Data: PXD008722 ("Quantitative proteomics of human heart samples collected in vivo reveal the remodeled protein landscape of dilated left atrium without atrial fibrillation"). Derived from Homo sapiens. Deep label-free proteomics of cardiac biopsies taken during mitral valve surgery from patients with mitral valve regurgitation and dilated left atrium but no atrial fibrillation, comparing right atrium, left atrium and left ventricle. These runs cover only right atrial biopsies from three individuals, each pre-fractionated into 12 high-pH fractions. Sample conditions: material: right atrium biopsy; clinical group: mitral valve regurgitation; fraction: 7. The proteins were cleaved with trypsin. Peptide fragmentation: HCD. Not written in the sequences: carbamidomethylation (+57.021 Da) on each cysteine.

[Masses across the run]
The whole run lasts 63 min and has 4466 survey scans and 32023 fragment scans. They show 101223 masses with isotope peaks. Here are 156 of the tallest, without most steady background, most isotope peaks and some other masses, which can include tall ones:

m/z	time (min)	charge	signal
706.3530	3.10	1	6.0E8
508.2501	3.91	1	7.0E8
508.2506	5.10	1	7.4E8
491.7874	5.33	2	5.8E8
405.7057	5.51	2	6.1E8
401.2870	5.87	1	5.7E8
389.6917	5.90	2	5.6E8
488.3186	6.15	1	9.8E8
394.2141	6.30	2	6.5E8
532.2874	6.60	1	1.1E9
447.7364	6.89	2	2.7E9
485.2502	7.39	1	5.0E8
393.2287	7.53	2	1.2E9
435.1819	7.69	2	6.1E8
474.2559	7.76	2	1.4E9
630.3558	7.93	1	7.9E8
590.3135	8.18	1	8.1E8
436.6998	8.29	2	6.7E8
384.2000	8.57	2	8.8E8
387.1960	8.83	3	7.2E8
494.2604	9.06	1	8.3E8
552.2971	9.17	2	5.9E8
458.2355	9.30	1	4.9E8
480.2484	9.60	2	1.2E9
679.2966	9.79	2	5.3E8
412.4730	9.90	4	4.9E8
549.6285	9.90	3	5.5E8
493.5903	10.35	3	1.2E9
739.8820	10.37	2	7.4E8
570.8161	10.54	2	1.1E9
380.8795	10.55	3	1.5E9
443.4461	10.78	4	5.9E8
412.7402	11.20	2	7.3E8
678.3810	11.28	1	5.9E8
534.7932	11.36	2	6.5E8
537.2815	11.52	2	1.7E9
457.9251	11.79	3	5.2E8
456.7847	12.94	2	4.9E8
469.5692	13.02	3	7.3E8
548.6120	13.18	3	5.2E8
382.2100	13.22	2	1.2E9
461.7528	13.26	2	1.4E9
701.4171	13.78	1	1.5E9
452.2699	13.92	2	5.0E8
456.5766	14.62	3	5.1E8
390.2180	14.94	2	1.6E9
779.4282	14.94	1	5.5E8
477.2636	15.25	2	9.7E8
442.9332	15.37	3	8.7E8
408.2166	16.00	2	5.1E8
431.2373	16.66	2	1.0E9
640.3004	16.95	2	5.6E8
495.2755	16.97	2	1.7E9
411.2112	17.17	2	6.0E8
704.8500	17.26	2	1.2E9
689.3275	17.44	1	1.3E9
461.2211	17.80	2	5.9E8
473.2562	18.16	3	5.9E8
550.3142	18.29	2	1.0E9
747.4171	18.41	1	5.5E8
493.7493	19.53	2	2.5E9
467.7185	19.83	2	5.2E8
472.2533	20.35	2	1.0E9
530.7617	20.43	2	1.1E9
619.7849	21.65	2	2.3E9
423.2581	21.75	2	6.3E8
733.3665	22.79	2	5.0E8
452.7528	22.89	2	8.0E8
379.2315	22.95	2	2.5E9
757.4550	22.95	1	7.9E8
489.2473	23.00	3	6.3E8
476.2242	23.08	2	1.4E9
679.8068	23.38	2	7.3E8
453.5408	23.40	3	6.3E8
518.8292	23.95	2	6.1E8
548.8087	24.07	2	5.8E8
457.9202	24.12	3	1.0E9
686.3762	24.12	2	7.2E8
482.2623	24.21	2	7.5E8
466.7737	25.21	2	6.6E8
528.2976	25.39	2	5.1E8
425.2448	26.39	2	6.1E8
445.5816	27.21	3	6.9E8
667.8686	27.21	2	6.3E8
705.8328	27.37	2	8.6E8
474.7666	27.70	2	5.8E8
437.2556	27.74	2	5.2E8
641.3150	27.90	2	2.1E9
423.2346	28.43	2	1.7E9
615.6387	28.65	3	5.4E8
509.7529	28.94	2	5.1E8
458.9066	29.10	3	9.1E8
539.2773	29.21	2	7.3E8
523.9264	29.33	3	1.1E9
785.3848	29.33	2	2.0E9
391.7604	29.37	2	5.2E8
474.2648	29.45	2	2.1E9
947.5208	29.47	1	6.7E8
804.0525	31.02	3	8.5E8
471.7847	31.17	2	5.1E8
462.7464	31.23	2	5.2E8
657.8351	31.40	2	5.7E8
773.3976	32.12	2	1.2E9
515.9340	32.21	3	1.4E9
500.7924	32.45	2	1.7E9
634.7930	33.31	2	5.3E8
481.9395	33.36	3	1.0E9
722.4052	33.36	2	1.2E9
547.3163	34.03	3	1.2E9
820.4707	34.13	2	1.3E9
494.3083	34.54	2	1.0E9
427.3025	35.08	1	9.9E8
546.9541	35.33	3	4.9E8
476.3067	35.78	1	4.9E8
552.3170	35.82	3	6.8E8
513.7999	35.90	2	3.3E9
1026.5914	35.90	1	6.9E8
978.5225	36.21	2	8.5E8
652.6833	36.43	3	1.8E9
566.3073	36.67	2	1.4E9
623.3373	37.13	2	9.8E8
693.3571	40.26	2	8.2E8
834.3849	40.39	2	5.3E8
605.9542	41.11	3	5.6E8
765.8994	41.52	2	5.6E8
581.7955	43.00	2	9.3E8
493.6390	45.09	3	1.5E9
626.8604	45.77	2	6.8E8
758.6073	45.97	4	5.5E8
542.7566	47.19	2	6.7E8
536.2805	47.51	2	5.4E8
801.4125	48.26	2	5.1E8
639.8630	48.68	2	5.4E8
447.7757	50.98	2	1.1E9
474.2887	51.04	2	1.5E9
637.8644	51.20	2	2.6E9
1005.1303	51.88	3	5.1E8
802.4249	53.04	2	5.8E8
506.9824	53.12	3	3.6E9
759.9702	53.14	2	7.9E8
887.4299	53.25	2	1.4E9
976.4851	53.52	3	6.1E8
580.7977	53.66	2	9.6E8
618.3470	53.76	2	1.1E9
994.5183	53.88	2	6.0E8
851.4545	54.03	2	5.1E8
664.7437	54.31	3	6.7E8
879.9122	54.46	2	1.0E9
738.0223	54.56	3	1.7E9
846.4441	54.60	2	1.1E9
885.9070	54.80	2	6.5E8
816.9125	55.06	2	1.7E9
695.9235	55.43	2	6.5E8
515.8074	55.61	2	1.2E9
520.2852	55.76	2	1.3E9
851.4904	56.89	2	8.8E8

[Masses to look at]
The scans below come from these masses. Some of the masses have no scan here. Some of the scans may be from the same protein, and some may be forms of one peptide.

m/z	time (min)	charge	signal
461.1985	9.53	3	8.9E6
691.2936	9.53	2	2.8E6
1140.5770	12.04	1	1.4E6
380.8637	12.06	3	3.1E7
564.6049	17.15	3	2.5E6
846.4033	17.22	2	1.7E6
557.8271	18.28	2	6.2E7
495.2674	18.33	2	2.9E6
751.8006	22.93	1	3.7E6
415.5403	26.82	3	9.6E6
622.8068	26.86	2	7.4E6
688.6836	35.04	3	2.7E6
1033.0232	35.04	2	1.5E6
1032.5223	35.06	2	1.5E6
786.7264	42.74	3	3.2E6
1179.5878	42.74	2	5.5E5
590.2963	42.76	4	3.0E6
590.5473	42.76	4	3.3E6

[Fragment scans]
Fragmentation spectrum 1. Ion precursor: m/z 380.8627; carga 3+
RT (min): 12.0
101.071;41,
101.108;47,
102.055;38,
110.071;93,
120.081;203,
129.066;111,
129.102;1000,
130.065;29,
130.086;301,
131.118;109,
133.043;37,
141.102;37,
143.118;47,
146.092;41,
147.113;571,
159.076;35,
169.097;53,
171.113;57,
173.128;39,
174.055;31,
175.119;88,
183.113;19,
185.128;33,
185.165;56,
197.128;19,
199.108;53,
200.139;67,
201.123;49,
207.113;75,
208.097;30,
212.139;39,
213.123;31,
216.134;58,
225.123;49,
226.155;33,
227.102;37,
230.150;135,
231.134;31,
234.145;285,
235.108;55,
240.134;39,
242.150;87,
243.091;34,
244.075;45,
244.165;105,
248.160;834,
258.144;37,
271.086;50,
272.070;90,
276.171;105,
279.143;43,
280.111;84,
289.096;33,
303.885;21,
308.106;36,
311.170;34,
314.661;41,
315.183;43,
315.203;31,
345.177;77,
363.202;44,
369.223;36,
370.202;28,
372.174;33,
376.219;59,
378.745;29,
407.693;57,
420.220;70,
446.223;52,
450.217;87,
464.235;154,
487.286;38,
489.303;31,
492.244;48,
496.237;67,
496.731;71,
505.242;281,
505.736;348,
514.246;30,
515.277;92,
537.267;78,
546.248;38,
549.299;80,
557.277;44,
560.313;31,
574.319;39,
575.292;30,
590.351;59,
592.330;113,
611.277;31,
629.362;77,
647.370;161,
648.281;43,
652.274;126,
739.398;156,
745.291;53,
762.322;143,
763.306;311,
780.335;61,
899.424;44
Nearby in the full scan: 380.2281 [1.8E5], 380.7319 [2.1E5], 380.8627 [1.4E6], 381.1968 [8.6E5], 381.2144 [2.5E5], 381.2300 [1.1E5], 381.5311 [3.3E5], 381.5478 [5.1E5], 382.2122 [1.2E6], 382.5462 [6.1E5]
Peak assignments:
y1: 147.113
y2: 248.160
y4: 464.235
y5: 592.330
y6: 739.398
y6(2+): 370.202
y7: 899.424
y7(2+): 450.217
y8(2+): 514.246
b2: 242.150
y1-18: 129.102
y1-17: 130.086
y2-18: 230.150
y2-17: 231.134
y3-18: 345.177
y4-18: 446.223
y5-18: 574.319
y8-18(2+): 505.242
y8-17(2+): 505.736
b2-17: 225.123
internal-FKTD: 492.244
immonium Q: 101.071
immonium K: 101.108
immonium F: 120.081
immonium C(cam): 133.043
First choice: IQCFKTDTK
Probability: 99%
Protein: Peptidyl-glycine alpha-amidating monooxygenase (PAM, P19021)

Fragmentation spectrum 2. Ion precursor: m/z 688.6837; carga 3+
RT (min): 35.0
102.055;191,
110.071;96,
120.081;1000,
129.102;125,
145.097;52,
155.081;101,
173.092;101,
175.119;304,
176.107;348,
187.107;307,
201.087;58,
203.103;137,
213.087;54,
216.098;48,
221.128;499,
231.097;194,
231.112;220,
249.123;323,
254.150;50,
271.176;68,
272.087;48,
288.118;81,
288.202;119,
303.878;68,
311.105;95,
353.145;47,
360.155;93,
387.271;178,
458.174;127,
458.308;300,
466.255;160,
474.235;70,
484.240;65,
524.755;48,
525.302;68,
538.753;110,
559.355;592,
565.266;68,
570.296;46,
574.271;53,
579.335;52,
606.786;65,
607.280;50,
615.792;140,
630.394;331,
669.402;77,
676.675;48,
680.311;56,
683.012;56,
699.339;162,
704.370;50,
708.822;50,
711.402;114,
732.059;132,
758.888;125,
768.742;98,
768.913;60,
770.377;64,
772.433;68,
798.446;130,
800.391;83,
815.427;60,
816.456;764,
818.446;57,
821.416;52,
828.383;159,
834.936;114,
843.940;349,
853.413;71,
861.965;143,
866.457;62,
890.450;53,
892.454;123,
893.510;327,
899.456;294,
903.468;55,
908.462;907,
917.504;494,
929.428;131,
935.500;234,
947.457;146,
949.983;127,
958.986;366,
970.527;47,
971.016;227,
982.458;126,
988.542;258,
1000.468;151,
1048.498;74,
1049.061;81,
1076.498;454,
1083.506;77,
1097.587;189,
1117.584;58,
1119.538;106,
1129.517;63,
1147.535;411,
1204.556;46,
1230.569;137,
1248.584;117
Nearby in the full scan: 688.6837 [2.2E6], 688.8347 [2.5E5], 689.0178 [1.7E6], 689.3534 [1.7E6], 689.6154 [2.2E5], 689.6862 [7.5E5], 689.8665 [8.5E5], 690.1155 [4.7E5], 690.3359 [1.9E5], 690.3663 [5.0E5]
Peak assignments:
y1: 175.119
y2: 288.202
y3: 387.271
y4: 458.308
y5: 559.355
y6: 630.394
y8: 816.456
y9: 917.504
y10: 988.542
y11: 1117.584
y14(2+): 758.888
y15(2+): 815.427
y16(2+): 843.940
y17(2+): 908.462
y18(2+): 958.986
b2: 249.123
b6: 704.370
b8: 947.457
b8(2+): 474.235
b9: 1076.498
b9(2+): 538.753
b10: 1147.535
b10(2+): 574.271
b11: 1248.584
y2-17: 271.176
y7-18: 669.402
y8-18: 798.446
y10-18: 970.527
y16-18(2+): 834.936
y17-18(2+): 899.456
y18-18(2+): 949.983
b2-18: 231.112
b3-18: 360.155
b10-18: 1129.517
b10-18(2+): 565.266
b11-18: 1230.569
b11-18(2+): 615.792
b12-18(2+): 680.311
b13-18(2+): 708.822
a2: 221.128
a9: 1048.498
a10: 1119.538
p-17(3+): 683.012
internal-AT-28: 145.097
internal-AT-18: 155.081
internal-AT: 173.092
internal-EA: 201.087
internal-TE-28: 203.103
internal-TE-18: 213.087
internal-TE: 231.097
internal-TEG: 288.118
immonium E: 102.055
immonium F: 120.081
First choice: FTEGLRNEEATEGATAVLR
Probability: 99%
Protein: Obscurin (OBSCN, Q5VST9)

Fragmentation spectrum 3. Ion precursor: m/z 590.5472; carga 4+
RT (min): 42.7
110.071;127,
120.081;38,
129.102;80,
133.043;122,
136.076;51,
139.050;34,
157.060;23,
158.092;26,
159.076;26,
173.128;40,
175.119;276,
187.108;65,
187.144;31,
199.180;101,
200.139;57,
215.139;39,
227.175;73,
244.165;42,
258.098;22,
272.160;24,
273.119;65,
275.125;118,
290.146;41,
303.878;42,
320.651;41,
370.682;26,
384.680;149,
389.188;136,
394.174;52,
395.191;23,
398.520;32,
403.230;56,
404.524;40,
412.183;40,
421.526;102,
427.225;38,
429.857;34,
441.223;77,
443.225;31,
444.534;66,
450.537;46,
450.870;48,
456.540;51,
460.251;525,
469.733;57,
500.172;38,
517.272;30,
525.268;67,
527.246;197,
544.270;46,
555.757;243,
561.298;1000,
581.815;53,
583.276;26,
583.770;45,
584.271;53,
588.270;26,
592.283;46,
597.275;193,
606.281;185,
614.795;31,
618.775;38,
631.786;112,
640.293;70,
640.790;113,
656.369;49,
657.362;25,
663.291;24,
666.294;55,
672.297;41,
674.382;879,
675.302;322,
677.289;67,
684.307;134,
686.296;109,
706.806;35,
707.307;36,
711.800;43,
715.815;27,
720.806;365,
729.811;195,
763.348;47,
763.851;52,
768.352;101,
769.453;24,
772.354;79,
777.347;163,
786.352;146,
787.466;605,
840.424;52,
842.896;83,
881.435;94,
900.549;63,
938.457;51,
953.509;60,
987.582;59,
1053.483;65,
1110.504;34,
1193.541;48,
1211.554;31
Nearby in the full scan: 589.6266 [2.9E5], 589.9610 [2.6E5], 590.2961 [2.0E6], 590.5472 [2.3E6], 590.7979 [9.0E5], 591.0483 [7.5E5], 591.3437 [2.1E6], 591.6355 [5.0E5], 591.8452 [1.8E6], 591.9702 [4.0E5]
Peak assignments:
y1: 175.119
y2: 290.146
y3: 403.230
y4: 460.251
y5: 561.298
y6: 674.382
y7: 787.466
y8: 900.549
y9: 987.582
b2: 275.125
b3: 412.183
b4: 525.268
b5: 640.293
b5(2+): 320.651
b6: 768.352
b6(2+): 384.680
b7: 881.435
b7(2+): 441.223
b8: 938.457
b8(2+): 469.733
b9: 1053.483
b9(2+): 527.246
b10: 1110.504
b10(2+): 555.757
b11: 1211.554
b11(2+): 606.281
b11(3+): 404.524
b12(2+): 686.296
b13(2+): 729.811
b14(2+): 786.352
b15(2+): 842.896
y1-17: 158.092
y2-17: 273.119
y4-17: 443.225
y5-17: 544.270
y6-18: 656.369
y6-17: 657.362
y7-18: 769.453
b3-18: 394.174
b11-18: 1193.541
b11-18(2+): 597.275
b12-18(2+): 677.289
b13-18(2+): 720.806
b14-18(2+): 777.347
internal-GT: 159.076
internal-IT-28: 187.144
internal-LL-28: 199.180
internal-IT: 215.139
internal-LL: 227.175
internal-ITG: 272.160
immonium H: 110.071
immonium C(cam): 133.043
First choice: HHHIDQLGDGTCSLLITGLDR with an M+1 precursor
Probability: 99%
Protein: Obscurin (OBSCN, Q5VST9)

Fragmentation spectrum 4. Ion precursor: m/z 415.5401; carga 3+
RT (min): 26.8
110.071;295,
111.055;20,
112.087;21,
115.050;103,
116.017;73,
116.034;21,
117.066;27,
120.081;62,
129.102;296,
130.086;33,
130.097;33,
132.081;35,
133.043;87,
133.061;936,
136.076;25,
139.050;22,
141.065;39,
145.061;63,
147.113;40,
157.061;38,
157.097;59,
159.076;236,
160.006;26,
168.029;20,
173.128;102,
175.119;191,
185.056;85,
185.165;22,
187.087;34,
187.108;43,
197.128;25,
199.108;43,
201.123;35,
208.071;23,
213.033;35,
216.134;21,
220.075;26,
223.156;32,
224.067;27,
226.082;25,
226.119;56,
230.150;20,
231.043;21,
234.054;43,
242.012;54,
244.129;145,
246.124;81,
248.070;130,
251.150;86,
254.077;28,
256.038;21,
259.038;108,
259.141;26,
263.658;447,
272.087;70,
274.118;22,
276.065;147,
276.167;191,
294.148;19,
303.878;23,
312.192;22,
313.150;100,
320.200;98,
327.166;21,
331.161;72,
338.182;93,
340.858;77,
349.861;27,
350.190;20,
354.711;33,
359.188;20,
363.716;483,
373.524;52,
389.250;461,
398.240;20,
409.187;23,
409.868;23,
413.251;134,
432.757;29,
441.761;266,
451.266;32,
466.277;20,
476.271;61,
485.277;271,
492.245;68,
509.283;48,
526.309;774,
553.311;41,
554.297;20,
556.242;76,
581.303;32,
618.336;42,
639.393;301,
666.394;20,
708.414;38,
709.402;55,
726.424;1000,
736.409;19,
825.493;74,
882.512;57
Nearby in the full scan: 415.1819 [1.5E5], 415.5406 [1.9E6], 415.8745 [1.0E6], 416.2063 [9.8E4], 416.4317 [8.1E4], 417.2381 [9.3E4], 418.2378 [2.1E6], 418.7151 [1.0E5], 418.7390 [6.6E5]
Peak assignments:
y1: 175.119
y2: 276.167
y3: 389.250
y4: 526.309
y4(2+): 263.658
y5: 639.393
y5(2+): 320.200
y6: 726.424
y6(2+): 363.716
y7: 825.493
y7(2+): 413.251
y8: 882.512
y8(2+): 441.761
y9(2+): 485.277
b2: 276.065
y2-17: 259.141
y4-17: 509.283
y6-18: 708.414
y6-17: 709.402
y6-18(2+): 354.711
y8-18(2+): 432.757
y9-18(2+): 476.271
a2: 248.070
p-17(3+): 409.868
internal-SG-28: 117.066
internal-GV-28: 129.102
internal-SG: 145.061
internal-GV: 157.097
internal-SL-28: 173.128
internal-VS: 187.108
internal-SL: 201.123
internal-LH-28: 223.156
internal-SGV-18: 226.119
internal-SGV: 244.129
internal-LH: 251.150
internal-SGVS: 331.161
internal-SLH: 338.182
internal-SLHL: 451.266
immonium H: 110.071
immonium R-17: 112.087
immonium C(cam): 133.043
First choice: DCSGVSLHLTR
Probability: 99%
Protein: Peptidyl-glycine alpha-amidating monooxygenase (PAM, P19021)

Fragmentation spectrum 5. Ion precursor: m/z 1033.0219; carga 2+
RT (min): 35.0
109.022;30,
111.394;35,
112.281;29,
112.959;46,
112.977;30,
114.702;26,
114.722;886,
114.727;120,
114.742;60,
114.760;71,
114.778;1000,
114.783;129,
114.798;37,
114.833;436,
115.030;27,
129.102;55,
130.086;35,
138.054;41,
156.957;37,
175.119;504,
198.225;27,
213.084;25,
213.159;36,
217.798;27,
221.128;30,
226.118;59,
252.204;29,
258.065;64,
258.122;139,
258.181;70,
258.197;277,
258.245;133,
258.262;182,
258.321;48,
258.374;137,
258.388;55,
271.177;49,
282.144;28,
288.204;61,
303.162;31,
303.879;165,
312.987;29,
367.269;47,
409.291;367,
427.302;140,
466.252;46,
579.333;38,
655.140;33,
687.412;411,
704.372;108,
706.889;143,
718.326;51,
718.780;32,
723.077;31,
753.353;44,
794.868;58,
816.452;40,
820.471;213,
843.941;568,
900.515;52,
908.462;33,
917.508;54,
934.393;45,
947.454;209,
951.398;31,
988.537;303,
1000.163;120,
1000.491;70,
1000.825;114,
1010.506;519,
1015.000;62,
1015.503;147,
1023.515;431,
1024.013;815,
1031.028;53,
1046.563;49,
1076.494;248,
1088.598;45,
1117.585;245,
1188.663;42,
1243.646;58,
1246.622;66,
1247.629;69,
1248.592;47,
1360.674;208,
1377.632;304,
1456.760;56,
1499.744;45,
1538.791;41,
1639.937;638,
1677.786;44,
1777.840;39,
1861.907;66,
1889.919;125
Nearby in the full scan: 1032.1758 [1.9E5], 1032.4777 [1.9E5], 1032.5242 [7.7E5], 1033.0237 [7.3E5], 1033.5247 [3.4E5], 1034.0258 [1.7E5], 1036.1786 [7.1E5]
Peak assignments:
y1: 175.119
y2: 288.204
y7: 687.412
y8: 816.452
y9: 917.508
y10: 988.537
y11: 1117.585
y12: 1246.622
y13: 1360.674
y16(2+): 843.941
y17(2+): 908.462
b6: 704.372
b8: 947.454
b9: 1076.494
b11: 1248.592
b12: 1377.632
b14(2+): 753.353
b16: 1677.786
b18: 1889.919
y2-17: 271.177
y14-17: 1499.744
b15-18(2+): 794.868
a2: 221.128
p-18(2+): 1023.515
p-17(2+): 1024.013
y12 isotope: 1247.629
First choice: FTEGLRNEEATEGATAVLR with an M+1 precursor
Probability: 99%
Protein: Obscurin (OBSCN, Q5VST9)

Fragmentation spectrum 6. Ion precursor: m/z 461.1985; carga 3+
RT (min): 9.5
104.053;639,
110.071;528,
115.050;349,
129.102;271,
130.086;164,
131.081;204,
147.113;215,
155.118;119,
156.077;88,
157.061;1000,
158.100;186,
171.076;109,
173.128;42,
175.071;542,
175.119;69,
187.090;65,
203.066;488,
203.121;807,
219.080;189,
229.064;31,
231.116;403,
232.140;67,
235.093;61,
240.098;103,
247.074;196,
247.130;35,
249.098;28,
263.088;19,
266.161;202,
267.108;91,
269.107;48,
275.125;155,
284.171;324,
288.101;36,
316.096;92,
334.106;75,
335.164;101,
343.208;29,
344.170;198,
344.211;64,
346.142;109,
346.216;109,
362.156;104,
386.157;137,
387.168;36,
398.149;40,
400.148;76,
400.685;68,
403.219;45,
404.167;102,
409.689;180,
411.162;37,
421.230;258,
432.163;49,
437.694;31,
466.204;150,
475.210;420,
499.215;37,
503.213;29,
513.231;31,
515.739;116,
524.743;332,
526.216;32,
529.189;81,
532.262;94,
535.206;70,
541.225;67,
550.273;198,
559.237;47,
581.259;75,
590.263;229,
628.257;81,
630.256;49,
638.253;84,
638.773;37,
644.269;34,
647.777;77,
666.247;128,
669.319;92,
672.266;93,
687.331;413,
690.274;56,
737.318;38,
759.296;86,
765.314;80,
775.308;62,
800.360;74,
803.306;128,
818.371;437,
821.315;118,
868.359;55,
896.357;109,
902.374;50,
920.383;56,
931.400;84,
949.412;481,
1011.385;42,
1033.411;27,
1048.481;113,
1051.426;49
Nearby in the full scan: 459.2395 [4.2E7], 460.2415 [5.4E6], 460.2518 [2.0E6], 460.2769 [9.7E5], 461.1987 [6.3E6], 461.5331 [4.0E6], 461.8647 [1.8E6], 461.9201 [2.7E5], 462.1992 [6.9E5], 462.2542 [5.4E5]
Peak assignments:
y1: 147.113
y2: 284.171
y3: 421.230
y4: 550.273
y5: 687.331
y5(2+): 344.170
y6: 818.371
y6(2+): 409.689
y7: 949.412
y7(2+): 475.210
y8: 1048.481
y8(2+): 524.743
y9(2+): 590.263
y10(2+): 647.777
b2: 203.066
b3: 334.106
y1-18: 129.102
y1-17: 130.086
y2-18: 266.161
y3-18: 403.219
y4-18: 532.262
y5-18: 669.319
y5-18(2+): 335.164
y6-18: 800.360
y6-18(2+): 400.685
y7-18: 931.400
y7-18(2+): 466.204
y8-18(2+): 515.739
y9-18(2+): 581.259
y10-18(2+): 638.773
b3-18: 316.096
a2: 175.071
internal-MV-28: 203.121
internal-DM-28: 219.080
internal-MV: 231.116
internal-MM-28: 235.093
internal-DM: 247.074
internal-HH-28: 247.130
internal-HE-18: 249.098
internal-MM: 263.088
internal-HE: 267.108
internal-MH: 269.107
internal-HH: 275.125
internal-DMV: 346.142
internal-MVM: 362.156
internal-HEH-18: 386.157
internal-MHE: 398.149
internal-MMH: 400.148
internal-HEH: 404.167
internal-VMMH: 499.215
internal-MMHE: 529.189
internal-MHEH: 535.206
internal-HEHH: 541.225
immonium M: 104.053
immonium H: 110.071
First choice: SDMVMMHEHHK
Probability: 99%
Protein: Peptidyl-glycine alpha-amidating monooxygenase (PAM, P19021)

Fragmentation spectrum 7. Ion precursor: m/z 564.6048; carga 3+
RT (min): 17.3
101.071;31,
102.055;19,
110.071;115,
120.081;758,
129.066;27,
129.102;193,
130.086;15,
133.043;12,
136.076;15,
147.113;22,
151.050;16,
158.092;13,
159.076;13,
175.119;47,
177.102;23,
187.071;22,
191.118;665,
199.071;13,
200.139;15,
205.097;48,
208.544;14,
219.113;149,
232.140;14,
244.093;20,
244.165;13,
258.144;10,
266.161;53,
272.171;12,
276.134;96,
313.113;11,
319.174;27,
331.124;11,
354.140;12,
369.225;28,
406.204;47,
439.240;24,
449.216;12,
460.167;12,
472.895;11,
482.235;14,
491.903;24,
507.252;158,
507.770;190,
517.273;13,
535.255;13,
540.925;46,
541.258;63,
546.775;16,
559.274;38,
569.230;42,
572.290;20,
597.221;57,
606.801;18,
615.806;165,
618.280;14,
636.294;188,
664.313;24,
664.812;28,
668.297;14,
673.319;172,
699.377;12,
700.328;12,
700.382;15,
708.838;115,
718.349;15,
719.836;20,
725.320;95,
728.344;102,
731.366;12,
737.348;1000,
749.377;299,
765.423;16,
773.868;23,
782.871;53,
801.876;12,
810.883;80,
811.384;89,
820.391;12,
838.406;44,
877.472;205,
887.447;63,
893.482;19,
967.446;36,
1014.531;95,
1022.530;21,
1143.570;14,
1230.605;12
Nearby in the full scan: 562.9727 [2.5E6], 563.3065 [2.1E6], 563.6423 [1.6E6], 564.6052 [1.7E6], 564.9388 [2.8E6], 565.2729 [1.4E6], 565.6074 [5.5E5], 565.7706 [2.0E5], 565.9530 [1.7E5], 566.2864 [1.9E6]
Peak assignments:
y1: 175.119
y2: 232.140
y3: 319.174
y4: 406.204
y5: 507.252
y6: 636.294
y7: 749.377
y8: 877.472
y8(2+): 439.240
y9: 1014.531
y9(2+): 507.770
y10: 1143.570
y10(2+): 572.290
y11: 1230.605
y11(2+): 615.806
y12(2+): 673.319
y13(2+): 708.838
y13(3+): 472.895
y14(2+): 737.348
y14(3+): 491.903
y15(2+): 810.883
y15(3+): 540.925
b2: 219.113
b3: 276.134
y1-17: 158.092
y6-18: 618.280
y7-18: 731.366
y11-18(2+): 606.801
y12-18(2+): 664.313
y12-17(2+): 664.812
y13-17(2+): 700.328
y14-18(2+): 728.344
y15-18(2+): 801.876
a2: 191.118
internal-GA-28: 101.071
internal-GA: 129.066
internal-AD-28: 159.076
internal-FG-28: 177.102
internal-AD: 187.071
internal-FG: 205.097
internal-GAD: 244.093
internal-HK: 266.161
internal-GADS: 331.124
internal-SEH: 354.140
internal-SEHK: 482.235
immonium E: 102.055
immonium H: 110.071
immonium F: 120.081
y15(3+) isotope: 541.258
y15(2+) isotope: 811.384
First choice: AFGADSEHKLETSSGR
Probability: 99%
Protein: a variant or close relative of Peptidyl-glycine alpha-amidating monooxygenase (PAM, P19021)

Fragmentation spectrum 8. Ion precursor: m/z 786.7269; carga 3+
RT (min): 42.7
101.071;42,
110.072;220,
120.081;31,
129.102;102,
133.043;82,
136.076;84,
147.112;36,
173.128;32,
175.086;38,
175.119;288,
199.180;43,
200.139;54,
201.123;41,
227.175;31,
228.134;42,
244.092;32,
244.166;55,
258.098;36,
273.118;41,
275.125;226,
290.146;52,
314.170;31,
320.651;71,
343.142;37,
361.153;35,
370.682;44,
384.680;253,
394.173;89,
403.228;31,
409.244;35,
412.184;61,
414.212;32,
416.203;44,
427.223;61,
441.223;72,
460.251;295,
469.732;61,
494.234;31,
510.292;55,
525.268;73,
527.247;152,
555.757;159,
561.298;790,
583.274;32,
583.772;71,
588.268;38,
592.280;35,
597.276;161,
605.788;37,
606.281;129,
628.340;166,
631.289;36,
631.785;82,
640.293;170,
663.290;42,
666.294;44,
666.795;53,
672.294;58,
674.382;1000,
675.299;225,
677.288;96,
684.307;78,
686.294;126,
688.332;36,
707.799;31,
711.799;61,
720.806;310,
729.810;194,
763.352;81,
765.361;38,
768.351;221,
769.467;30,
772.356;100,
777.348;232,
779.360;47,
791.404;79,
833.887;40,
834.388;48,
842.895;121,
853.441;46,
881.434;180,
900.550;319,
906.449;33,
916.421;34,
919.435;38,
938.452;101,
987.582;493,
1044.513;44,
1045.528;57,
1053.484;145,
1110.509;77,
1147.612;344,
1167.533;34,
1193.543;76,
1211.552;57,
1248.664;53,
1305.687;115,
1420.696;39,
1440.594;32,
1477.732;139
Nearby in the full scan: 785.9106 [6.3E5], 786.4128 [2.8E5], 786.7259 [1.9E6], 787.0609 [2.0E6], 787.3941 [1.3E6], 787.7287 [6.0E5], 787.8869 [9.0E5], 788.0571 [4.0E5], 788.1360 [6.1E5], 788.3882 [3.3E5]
Peak assignments:
y1: 175.119
y2: 290.146
y3: 403.228
y4: 460.251
y5: 561.298
y6: 674.382
y8: 900.550
y9: 987.582
y10: 1147.612
y11: 1248.664
y12: 1305.687
y13: 1420.696
y14: 1477.732
b2: 275.125
b3: 412.184
b4: 525.268
b5: 640.293
b5(2+): 320.651
b6: 768.351
b6(2+): 384.680
b7: 881.434
b7(2+): 441.223
b8: 938.452
b8(2+): 469.732
b9: 1053.484
b9(2+): 527.247
b10: 1110.509
b10(2+): 555.757
b11: 1211.552
b11(2+): 606.281
b12(2+): 686.294
b13(2+): 729.810
b15(2+): 842.895
y2-17: 273.118
b3-18: 394.173
b11-18: 1193.543
b11-18(2+): 597.276
b12-18(2+): 677.288
b13-18: 1440.594
b13-18(2+): 720.806
b14-18(2+): 777.348
b15-18(2+): 833.887
b15-17(2+): 834.388
a7: 853.441
internal-SL-28: 173.128
internal-LL-28: 199.180
internal-SL: 201.123
internal-LL: 227.175
internal-DQ: 244.092
internal-CSL-18: 343.142
internal-CSL: 361.153
internal-HIDQ: 494.234
immonium Q: 101.071
immonium H: 110.072
immonium C(cam): 133.043
First choice: HHHIDQLGDGTCSLLITGLDR
Probability: 99%
Protein: Obscurin (OBSCN, Q5VST9)

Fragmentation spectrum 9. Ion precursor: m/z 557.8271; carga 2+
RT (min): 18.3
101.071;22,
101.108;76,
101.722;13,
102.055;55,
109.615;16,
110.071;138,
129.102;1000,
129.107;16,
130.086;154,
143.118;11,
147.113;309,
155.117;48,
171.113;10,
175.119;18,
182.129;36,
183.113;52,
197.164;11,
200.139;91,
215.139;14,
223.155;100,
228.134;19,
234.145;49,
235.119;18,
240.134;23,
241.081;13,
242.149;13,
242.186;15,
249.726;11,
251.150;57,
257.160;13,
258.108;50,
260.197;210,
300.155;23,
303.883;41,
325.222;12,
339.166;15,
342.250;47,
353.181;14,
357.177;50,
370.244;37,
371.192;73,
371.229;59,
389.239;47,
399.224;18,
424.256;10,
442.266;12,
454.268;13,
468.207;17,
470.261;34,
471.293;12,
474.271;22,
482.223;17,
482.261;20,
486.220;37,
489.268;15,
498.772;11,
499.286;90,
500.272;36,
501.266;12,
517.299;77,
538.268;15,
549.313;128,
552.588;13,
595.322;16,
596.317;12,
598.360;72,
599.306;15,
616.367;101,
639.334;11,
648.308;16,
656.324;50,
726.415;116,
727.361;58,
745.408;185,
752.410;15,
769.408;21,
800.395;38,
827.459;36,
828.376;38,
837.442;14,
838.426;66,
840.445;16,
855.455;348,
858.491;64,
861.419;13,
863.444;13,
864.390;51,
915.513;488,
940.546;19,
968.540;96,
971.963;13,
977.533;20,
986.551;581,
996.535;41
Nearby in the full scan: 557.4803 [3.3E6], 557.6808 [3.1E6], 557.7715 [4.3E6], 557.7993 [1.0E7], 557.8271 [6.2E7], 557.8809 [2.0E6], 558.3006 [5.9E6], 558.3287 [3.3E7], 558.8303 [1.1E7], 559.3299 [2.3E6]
Peak assignments:
y1: 147.113
y2: 260.197
y3: 389.239
y4: 517.299
y5: 616.367
y6: 745.408
y7: 858.491
y8: 915.513
y9: 986.551
b2: 200.139
b3: 257.160
b4: 370.244
b5: 499.286
b6: 598.360
b7: 726.415
b8: 855.455
b9: 968.540
y1-18: 129.102
y1-17: 130.086
y2-18: 242.186
y3-18: 371.229
y4-17: 500.272
b2-18: 182.129
b2-17: 183.113
b3-17: 240.134
b5-17: 482.261
b8-18: 837.442
b8-17: 838.426
a1: 101.108
a4: 342.250
a5: 471.293
a8: 827.459
a9: 940.546
p-17(2+): 549.313
internal-GI-28: 143.118
internal-GI: 171.113
internal-VQ: 228.134
internal-AGI: 242.149
internal-QE: 258.108
internal-GIE: 300.155
internal-EVQ-18: 339.166
internal-QEI-18: 353.181
internal-EVQ: 357.177
internal-QEI: 371.192
internal-GIEV: 399.224
internal-IEVQ: 470.261
internal-EVQE: 486.220
immonium Q: 101.071
immonium E: 102.055
First choice: KAGIEVQEIK
Probability: 99%
Protein: Peptidyl-glycine alpha-amidating monooxygenase (PAM, P19021)

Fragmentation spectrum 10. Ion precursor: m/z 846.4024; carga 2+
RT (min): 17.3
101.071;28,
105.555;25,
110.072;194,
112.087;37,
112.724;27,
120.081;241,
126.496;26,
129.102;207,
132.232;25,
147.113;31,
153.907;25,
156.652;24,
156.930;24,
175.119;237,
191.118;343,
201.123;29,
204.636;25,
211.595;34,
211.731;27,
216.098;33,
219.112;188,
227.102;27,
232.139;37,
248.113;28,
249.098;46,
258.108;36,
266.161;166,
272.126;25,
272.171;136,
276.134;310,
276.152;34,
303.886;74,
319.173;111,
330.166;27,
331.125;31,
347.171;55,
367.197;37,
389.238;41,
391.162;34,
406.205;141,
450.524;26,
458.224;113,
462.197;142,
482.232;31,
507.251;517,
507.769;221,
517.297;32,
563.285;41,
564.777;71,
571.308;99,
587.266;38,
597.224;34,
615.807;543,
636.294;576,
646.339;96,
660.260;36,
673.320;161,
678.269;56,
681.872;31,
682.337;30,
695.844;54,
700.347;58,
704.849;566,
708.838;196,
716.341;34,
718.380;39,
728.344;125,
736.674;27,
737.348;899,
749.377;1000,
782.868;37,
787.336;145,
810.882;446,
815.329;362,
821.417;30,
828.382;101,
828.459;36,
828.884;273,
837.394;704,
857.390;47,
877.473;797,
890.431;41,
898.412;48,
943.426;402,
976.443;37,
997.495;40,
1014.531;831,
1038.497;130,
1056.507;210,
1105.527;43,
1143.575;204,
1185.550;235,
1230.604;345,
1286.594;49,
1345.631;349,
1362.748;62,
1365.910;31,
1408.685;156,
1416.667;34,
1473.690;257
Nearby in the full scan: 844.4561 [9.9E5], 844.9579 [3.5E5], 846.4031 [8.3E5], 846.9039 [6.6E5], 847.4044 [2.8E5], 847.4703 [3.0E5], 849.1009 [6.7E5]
Same neutral mass as scan 7, in a different charge state and at about the same time. Shared peaks include scan 7's y9(2+), y10, y11, y11(2+), y12(2+), y13(2+), y14(2+) and y15(2+).
Peak assignments:
y1: 175.119
y2: 232.139
y3: 319.173
y4: 406.205
y5: 507.251
y6: 636.294
y7: 749.377
y8: 877.473
y9: 1014.531
y9(2+): 507.769
y10: 1143.575
y11: 1230.604
y11(2+): 615.807
y12: 1345.631
y12(2+): 673.320
y13: 1416.667
y13(2+): 708.838
y14: 1473.690
y14(2+): 737.348
y15(2+): 810.882
b2: 219.112
b3: 276.134
b4: 347.171
b5: 462.197
b7: 678.269
b8: 815.329
b9: 943.426
b10: 1056.507
b11: 1185.550
b12: 1286.594
y9-17: 997.495
y10-18(2+): 563.285
y14-18(2+): 728.344
b7-18: 660.260
b10-18: 1038.497
a2: 191.118
a8: 787.336
p-18(2+): 837.394
internal-HK: 266.161
internal-GADS: 331.125
internal-FGAD: 391.162
internal-SEHK: 482.232
immonium H: 110.072
immonium R-17: 112.087
immonium F: 120.081
First choice: AFGADSEHKLETSSGR
Probability: 99%
Protein: a variant or close relative of Peptidyl-glycine alpha-amidating monooxygenase (PAM, P19021)

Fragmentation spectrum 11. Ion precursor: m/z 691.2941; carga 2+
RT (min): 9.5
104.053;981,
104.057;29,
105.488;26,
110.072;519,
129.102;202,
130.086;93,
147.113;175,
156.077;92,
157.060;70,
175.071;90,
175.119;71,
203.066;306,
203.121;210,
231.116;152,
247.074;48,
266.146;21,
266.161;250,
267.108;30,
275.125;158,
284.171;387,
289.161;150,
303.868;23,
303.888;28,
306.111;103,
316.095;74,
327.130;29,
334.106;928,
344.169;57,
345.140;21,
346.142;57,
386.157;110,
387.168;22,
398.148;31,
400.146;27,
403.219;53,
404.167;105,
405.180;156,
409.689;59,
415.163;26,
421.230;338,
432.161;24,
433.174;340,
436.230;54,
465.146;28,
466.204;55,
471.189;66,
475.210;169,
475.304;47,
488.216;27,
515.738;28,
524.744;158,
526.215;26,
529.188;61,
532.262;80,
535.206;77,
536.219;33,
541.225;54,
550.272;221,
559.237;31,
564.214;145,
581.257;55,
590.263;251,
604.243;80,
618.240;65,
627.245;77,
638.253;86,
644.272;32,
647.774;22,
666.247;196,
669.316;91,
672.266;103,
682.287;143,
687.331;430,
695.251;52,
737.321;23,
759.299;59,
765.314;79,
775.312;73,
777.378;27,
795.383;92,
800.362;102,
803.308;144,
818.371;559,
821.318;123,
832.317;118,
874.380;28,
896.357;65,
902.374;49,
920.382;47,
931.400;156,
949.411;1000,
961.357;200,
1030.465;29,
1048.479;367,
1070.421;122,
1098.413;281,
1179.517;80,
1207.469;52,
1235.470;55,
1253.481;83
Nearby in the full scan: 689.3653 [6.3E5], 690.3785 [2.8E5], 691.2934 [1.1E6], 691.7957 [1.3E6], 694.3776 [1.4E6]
Same neutral mass as scan 6, in a different charge state and at about the same time. Shared peaks include scan 6's y6, y6(2+), y7, y7(2+), y8, y8(2+), y9(2+) and y10(2+).
Peak assignments:
y1: 147.113
y2: 284.171
y3: 421.230
y4: 550.272
y5: 687.331
y5(2+): 344.169
y6: 818.371
y6(2+): 409.689
y7: 949.411
y7(2+): 475.210
y8: 1048.479
y8(2+): 524.744
y9: 1179.517
y9(2+): 590.263
y10(2+): 647.774
b2: 203.066
b3: 334.106
b4: 433.174
b5: 564.214
b6: 695.251
b7: 832.317
b8: 961.357
b9: 1098.413
b10: 1235.470
b10(2+): 618.240
y1-18: 129.102
y1-17: 130.086
y2-18: 266.161
y3-18: 403.219
y4-18: 532.262
y5-18: 669.316
y6-18: 800.362
y7-18: 931.400
y7-18(2+): 466.204
y8-18: 1030.465
y8-18(2+): 515.738
y9-18(2+): 581.257
b3-18: 316.095
b4-18: 415.163
a2: 175.071
a3: 306.111
a4: 405.180
a5: 536.219
a9: 1070.421
p-18(2+): 682.287
internal-MV-28: 203.121
internal-MV: 231.116
internal-DM: 247.074
internal-HE: 267.108
internal-HH: 275.125
internal-DMV: 346.142
internal-HEH-18: 386.157
internal-MHE: 398.148
internal-MMH: 400.146
internal-HEH: 404.167
internal-MMHE: 529.188
internal-MHEH: 535.206
internal-HEHH: 541.225
immonium M: 104.053
immonium H: 110.072
First choice: SDMVMMHEHHK
Probability: 99%
Protein: Peptidyl-glycine alpha-amidating monooxygenase (PAM, P19021)

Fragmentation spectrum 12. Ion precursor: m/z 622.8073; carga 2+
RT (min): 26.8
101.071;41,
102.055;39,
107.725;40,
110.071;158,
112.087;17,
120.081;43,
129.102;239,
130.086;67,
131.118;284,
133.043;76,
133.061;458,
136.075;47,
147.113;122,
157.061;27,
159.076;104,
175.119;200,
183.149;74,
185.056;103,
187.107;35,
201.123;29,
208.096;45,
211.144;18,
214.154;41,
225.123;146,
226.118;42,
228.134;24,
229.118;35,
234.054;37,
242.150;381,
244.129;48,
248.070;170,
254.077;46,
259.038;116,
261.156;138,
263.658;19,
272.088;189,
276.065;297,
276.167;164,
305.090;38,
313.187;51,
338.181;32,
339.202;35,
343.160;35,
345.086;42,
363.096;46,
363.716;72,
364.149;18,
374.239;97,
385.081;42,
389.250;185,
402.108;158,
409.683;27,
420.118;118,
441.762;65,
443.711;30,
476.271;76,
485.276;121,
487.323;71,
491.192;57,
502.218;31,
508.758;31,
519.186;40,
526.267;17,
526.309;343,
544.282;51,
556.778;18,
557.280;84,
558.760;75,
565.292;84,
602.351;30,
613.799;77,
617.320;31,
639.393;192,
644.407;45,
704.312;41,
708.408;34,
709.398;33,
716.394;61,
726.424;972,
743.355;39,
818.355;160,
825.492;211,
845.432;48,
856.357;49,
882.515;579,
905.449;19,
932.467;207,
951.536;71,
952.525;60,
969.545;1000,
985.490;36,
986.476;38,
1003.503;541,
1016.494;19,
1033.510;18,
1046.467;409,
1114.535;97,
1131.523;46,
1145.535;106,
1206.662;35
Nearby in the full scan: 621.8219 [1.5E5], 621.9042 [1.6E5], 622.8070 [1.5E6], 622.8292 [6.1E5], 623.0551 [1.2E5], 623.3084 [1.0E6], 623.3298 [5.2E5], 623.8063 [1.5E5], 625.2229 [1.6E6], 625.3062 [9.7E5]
Same neutral mass as scan 4, at another charge and at about the same time. Shared peaks include that scan's y4, y5, y6, y6(2+), y7, y8, y8(2+) and y9(2+).
Peak assignments:
y1: 175.119
y2: 276.167
y3: 389.250
y4: 526.309
y5: 639.393
y6: 726.424
y6(2+): 363.716
y7: 825.492
y8: 882.515
y8(2+): 441.762
y9: 969.545
y9(2+): 485.276
y10(2+): 565.292
b2: 276.065
b3: 363.096
b4: 420.118
b5: 519.186
b8: 856.357
y6-18: 708.408
y6-17: 709.398
y9-18: 951.536
y9-17: 952.525
y9-18(2+): 476.271
y10-17(2+): 556.778
b3-18: 345.086
b4-18: 402.108
a2: 248.070
a5: 491.192
p-18(2+): 613.799
internal-VS: 187.107
internal-SL: 201.123
internal-SGV-18: 226.118
internal-SGV: 244.129
internal-CSG: 305.090
internal-SLH: 338.181
immonium H: 110.071
immonium R-17: 112.087
immonium C(cam): 133.043
First choice: DCSGVSLHLTR
Probability: 99%
Protein: Peptidyl-glycine alpha-amidating monooxygenase (PAM, P19021)

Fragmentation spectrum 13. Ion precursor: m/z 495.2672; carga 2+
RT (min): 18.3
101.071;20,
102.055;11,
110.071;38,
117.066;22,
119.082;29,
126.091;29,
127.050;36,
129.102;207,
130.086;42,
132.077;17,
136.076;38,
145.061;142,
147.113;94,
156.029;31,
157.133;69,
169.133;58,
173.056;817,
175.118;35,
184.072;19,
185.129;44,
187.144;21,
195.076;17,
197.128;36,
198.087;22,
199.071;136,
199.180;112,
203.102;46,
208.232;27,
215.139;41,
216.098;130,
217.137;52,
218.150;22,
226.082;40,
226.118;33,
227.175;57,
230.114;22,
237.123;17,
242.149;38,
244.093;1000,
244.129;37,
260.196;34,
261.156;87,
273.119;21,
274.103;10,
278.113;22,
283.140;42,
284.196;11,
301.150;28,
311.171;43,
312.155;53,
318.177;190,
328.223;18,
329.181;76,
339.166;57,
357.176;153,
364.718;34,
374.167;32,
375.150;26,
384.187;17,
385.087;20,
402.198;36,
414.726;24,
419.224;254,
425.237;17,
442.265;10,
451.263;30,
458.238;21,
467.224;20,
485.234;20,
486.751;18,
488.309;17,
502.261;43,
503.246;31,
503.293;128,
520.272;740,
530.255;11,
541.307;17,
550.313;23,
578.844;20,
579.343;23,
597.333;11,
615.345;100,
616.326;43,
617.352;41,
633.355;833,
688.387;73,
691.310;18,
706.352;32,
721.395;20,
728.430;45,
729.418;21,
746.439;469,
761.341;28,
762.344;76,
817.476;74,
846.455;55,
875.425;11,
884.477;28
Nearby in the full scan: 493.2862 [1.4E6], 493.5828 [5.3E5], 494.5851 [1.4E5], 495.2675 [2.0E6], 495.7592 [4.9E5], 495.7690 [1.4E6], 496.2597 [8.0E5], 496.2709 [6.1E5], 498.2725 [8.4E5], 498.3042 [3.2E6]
Peak assignments:
y1: 147.113
y2: 261.156
y3: 318.177
y4: 419.224
y5: 520.272
y6: 633.355
y7: 746.439
y8: 817.476
b2: 173.056
b3: 244.093
b4: 357.176
y1-18: 129.102
y1-17: 130.086
y2-17: 244.129
y3-17: 301.150
y4-17: 402.198
y5-18: 502.261
y5-17: 503.246
y6-18: 615.345
y6-17: 616.326
y7-18: 728.430
y7-17: 729.418
y7-18(2+): 364.718
b3-18: 226.082
b4-18: 339.166
a2: 145.061
a3: 216.098
a4: 329.181
p-17(2+): 486.751
internal-AL-28: 157.133
internal-AL: 185.129
internal-LT-28: 187.144
internal-LT-18: 197.128
internal-LL-28: 199.180
internal-TT: 203.102
internal-LT: 215.139
internal-LL: 227.175
internal-GAL: 242.149
internal-TGN: 273.119
internal-LLT: 328.223
internal-TTGN: 374.167
First choice: DGALLTTGNK
Probability: 99%
Protein: Obscurin (OBSCN, Q5VST9)

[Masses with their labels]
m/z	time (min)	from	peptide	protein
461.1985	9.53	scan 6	SDMVMMHEHHK	PAM
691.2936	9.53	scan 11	SDMVMMHEHHK	PAM
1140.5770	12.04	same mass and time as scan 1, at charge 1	IQCFKTDTK	PAM
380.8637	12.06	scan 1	IQCFKTDTK	PAM
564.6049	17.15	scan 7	AFGADSEHKLETSSGR	a variant or close relative of PAM
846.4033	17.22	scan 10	AFGADSEHKLETSSGR	a variant or close relative of PAM
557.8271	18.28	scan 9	KAGIEVQEIK	PAM
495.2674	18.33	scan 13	DGALLTTGNK	OBSCN
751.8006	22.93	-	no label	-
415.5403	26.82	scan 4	DCSGVSLHLTR	PAM
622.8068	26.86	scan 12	DCSGVSLHLTR	PAM
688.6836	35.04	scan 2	FTEGLRNEEATEGATAVLR	OBSCN
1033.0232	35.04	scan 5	FTEGLRNEEATEGATAVLR with an M+1 precursor	OBSCN
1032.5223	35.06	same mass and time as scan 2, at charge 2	FTEGLRNEEATEGATAVLR	OBSCN
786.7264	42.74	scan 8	HHHIDQLGDGTCSLLITGLDR	OBSCN
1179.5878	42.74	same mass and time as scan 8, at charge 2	HHHIDQLGDGTCSLLITGLDR	OBSCN
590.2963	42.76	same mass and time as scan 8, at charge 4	HHHIDQLGDGTCSLLITGLDR	OBSCN
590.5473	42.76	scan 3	HHHIDQLGDGTCSLLITGLDR with an M+1 precursor	OBSCN

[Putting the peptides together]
- Scans 1, 4, 6, 7, 9, 10, 11 and 12: 5 peptides of Peptidyl-glycine alpha-amidating monooxygenase (PAM, P19021) or of its close relatives.
- Scans 2, 3, 5, 8 and 13: 3 peptides of Obscurin (OBSCN, Q5VST9). These scans cover residues 3628-3646, 4943-4963 and 6144-6153 of its 7968 residues.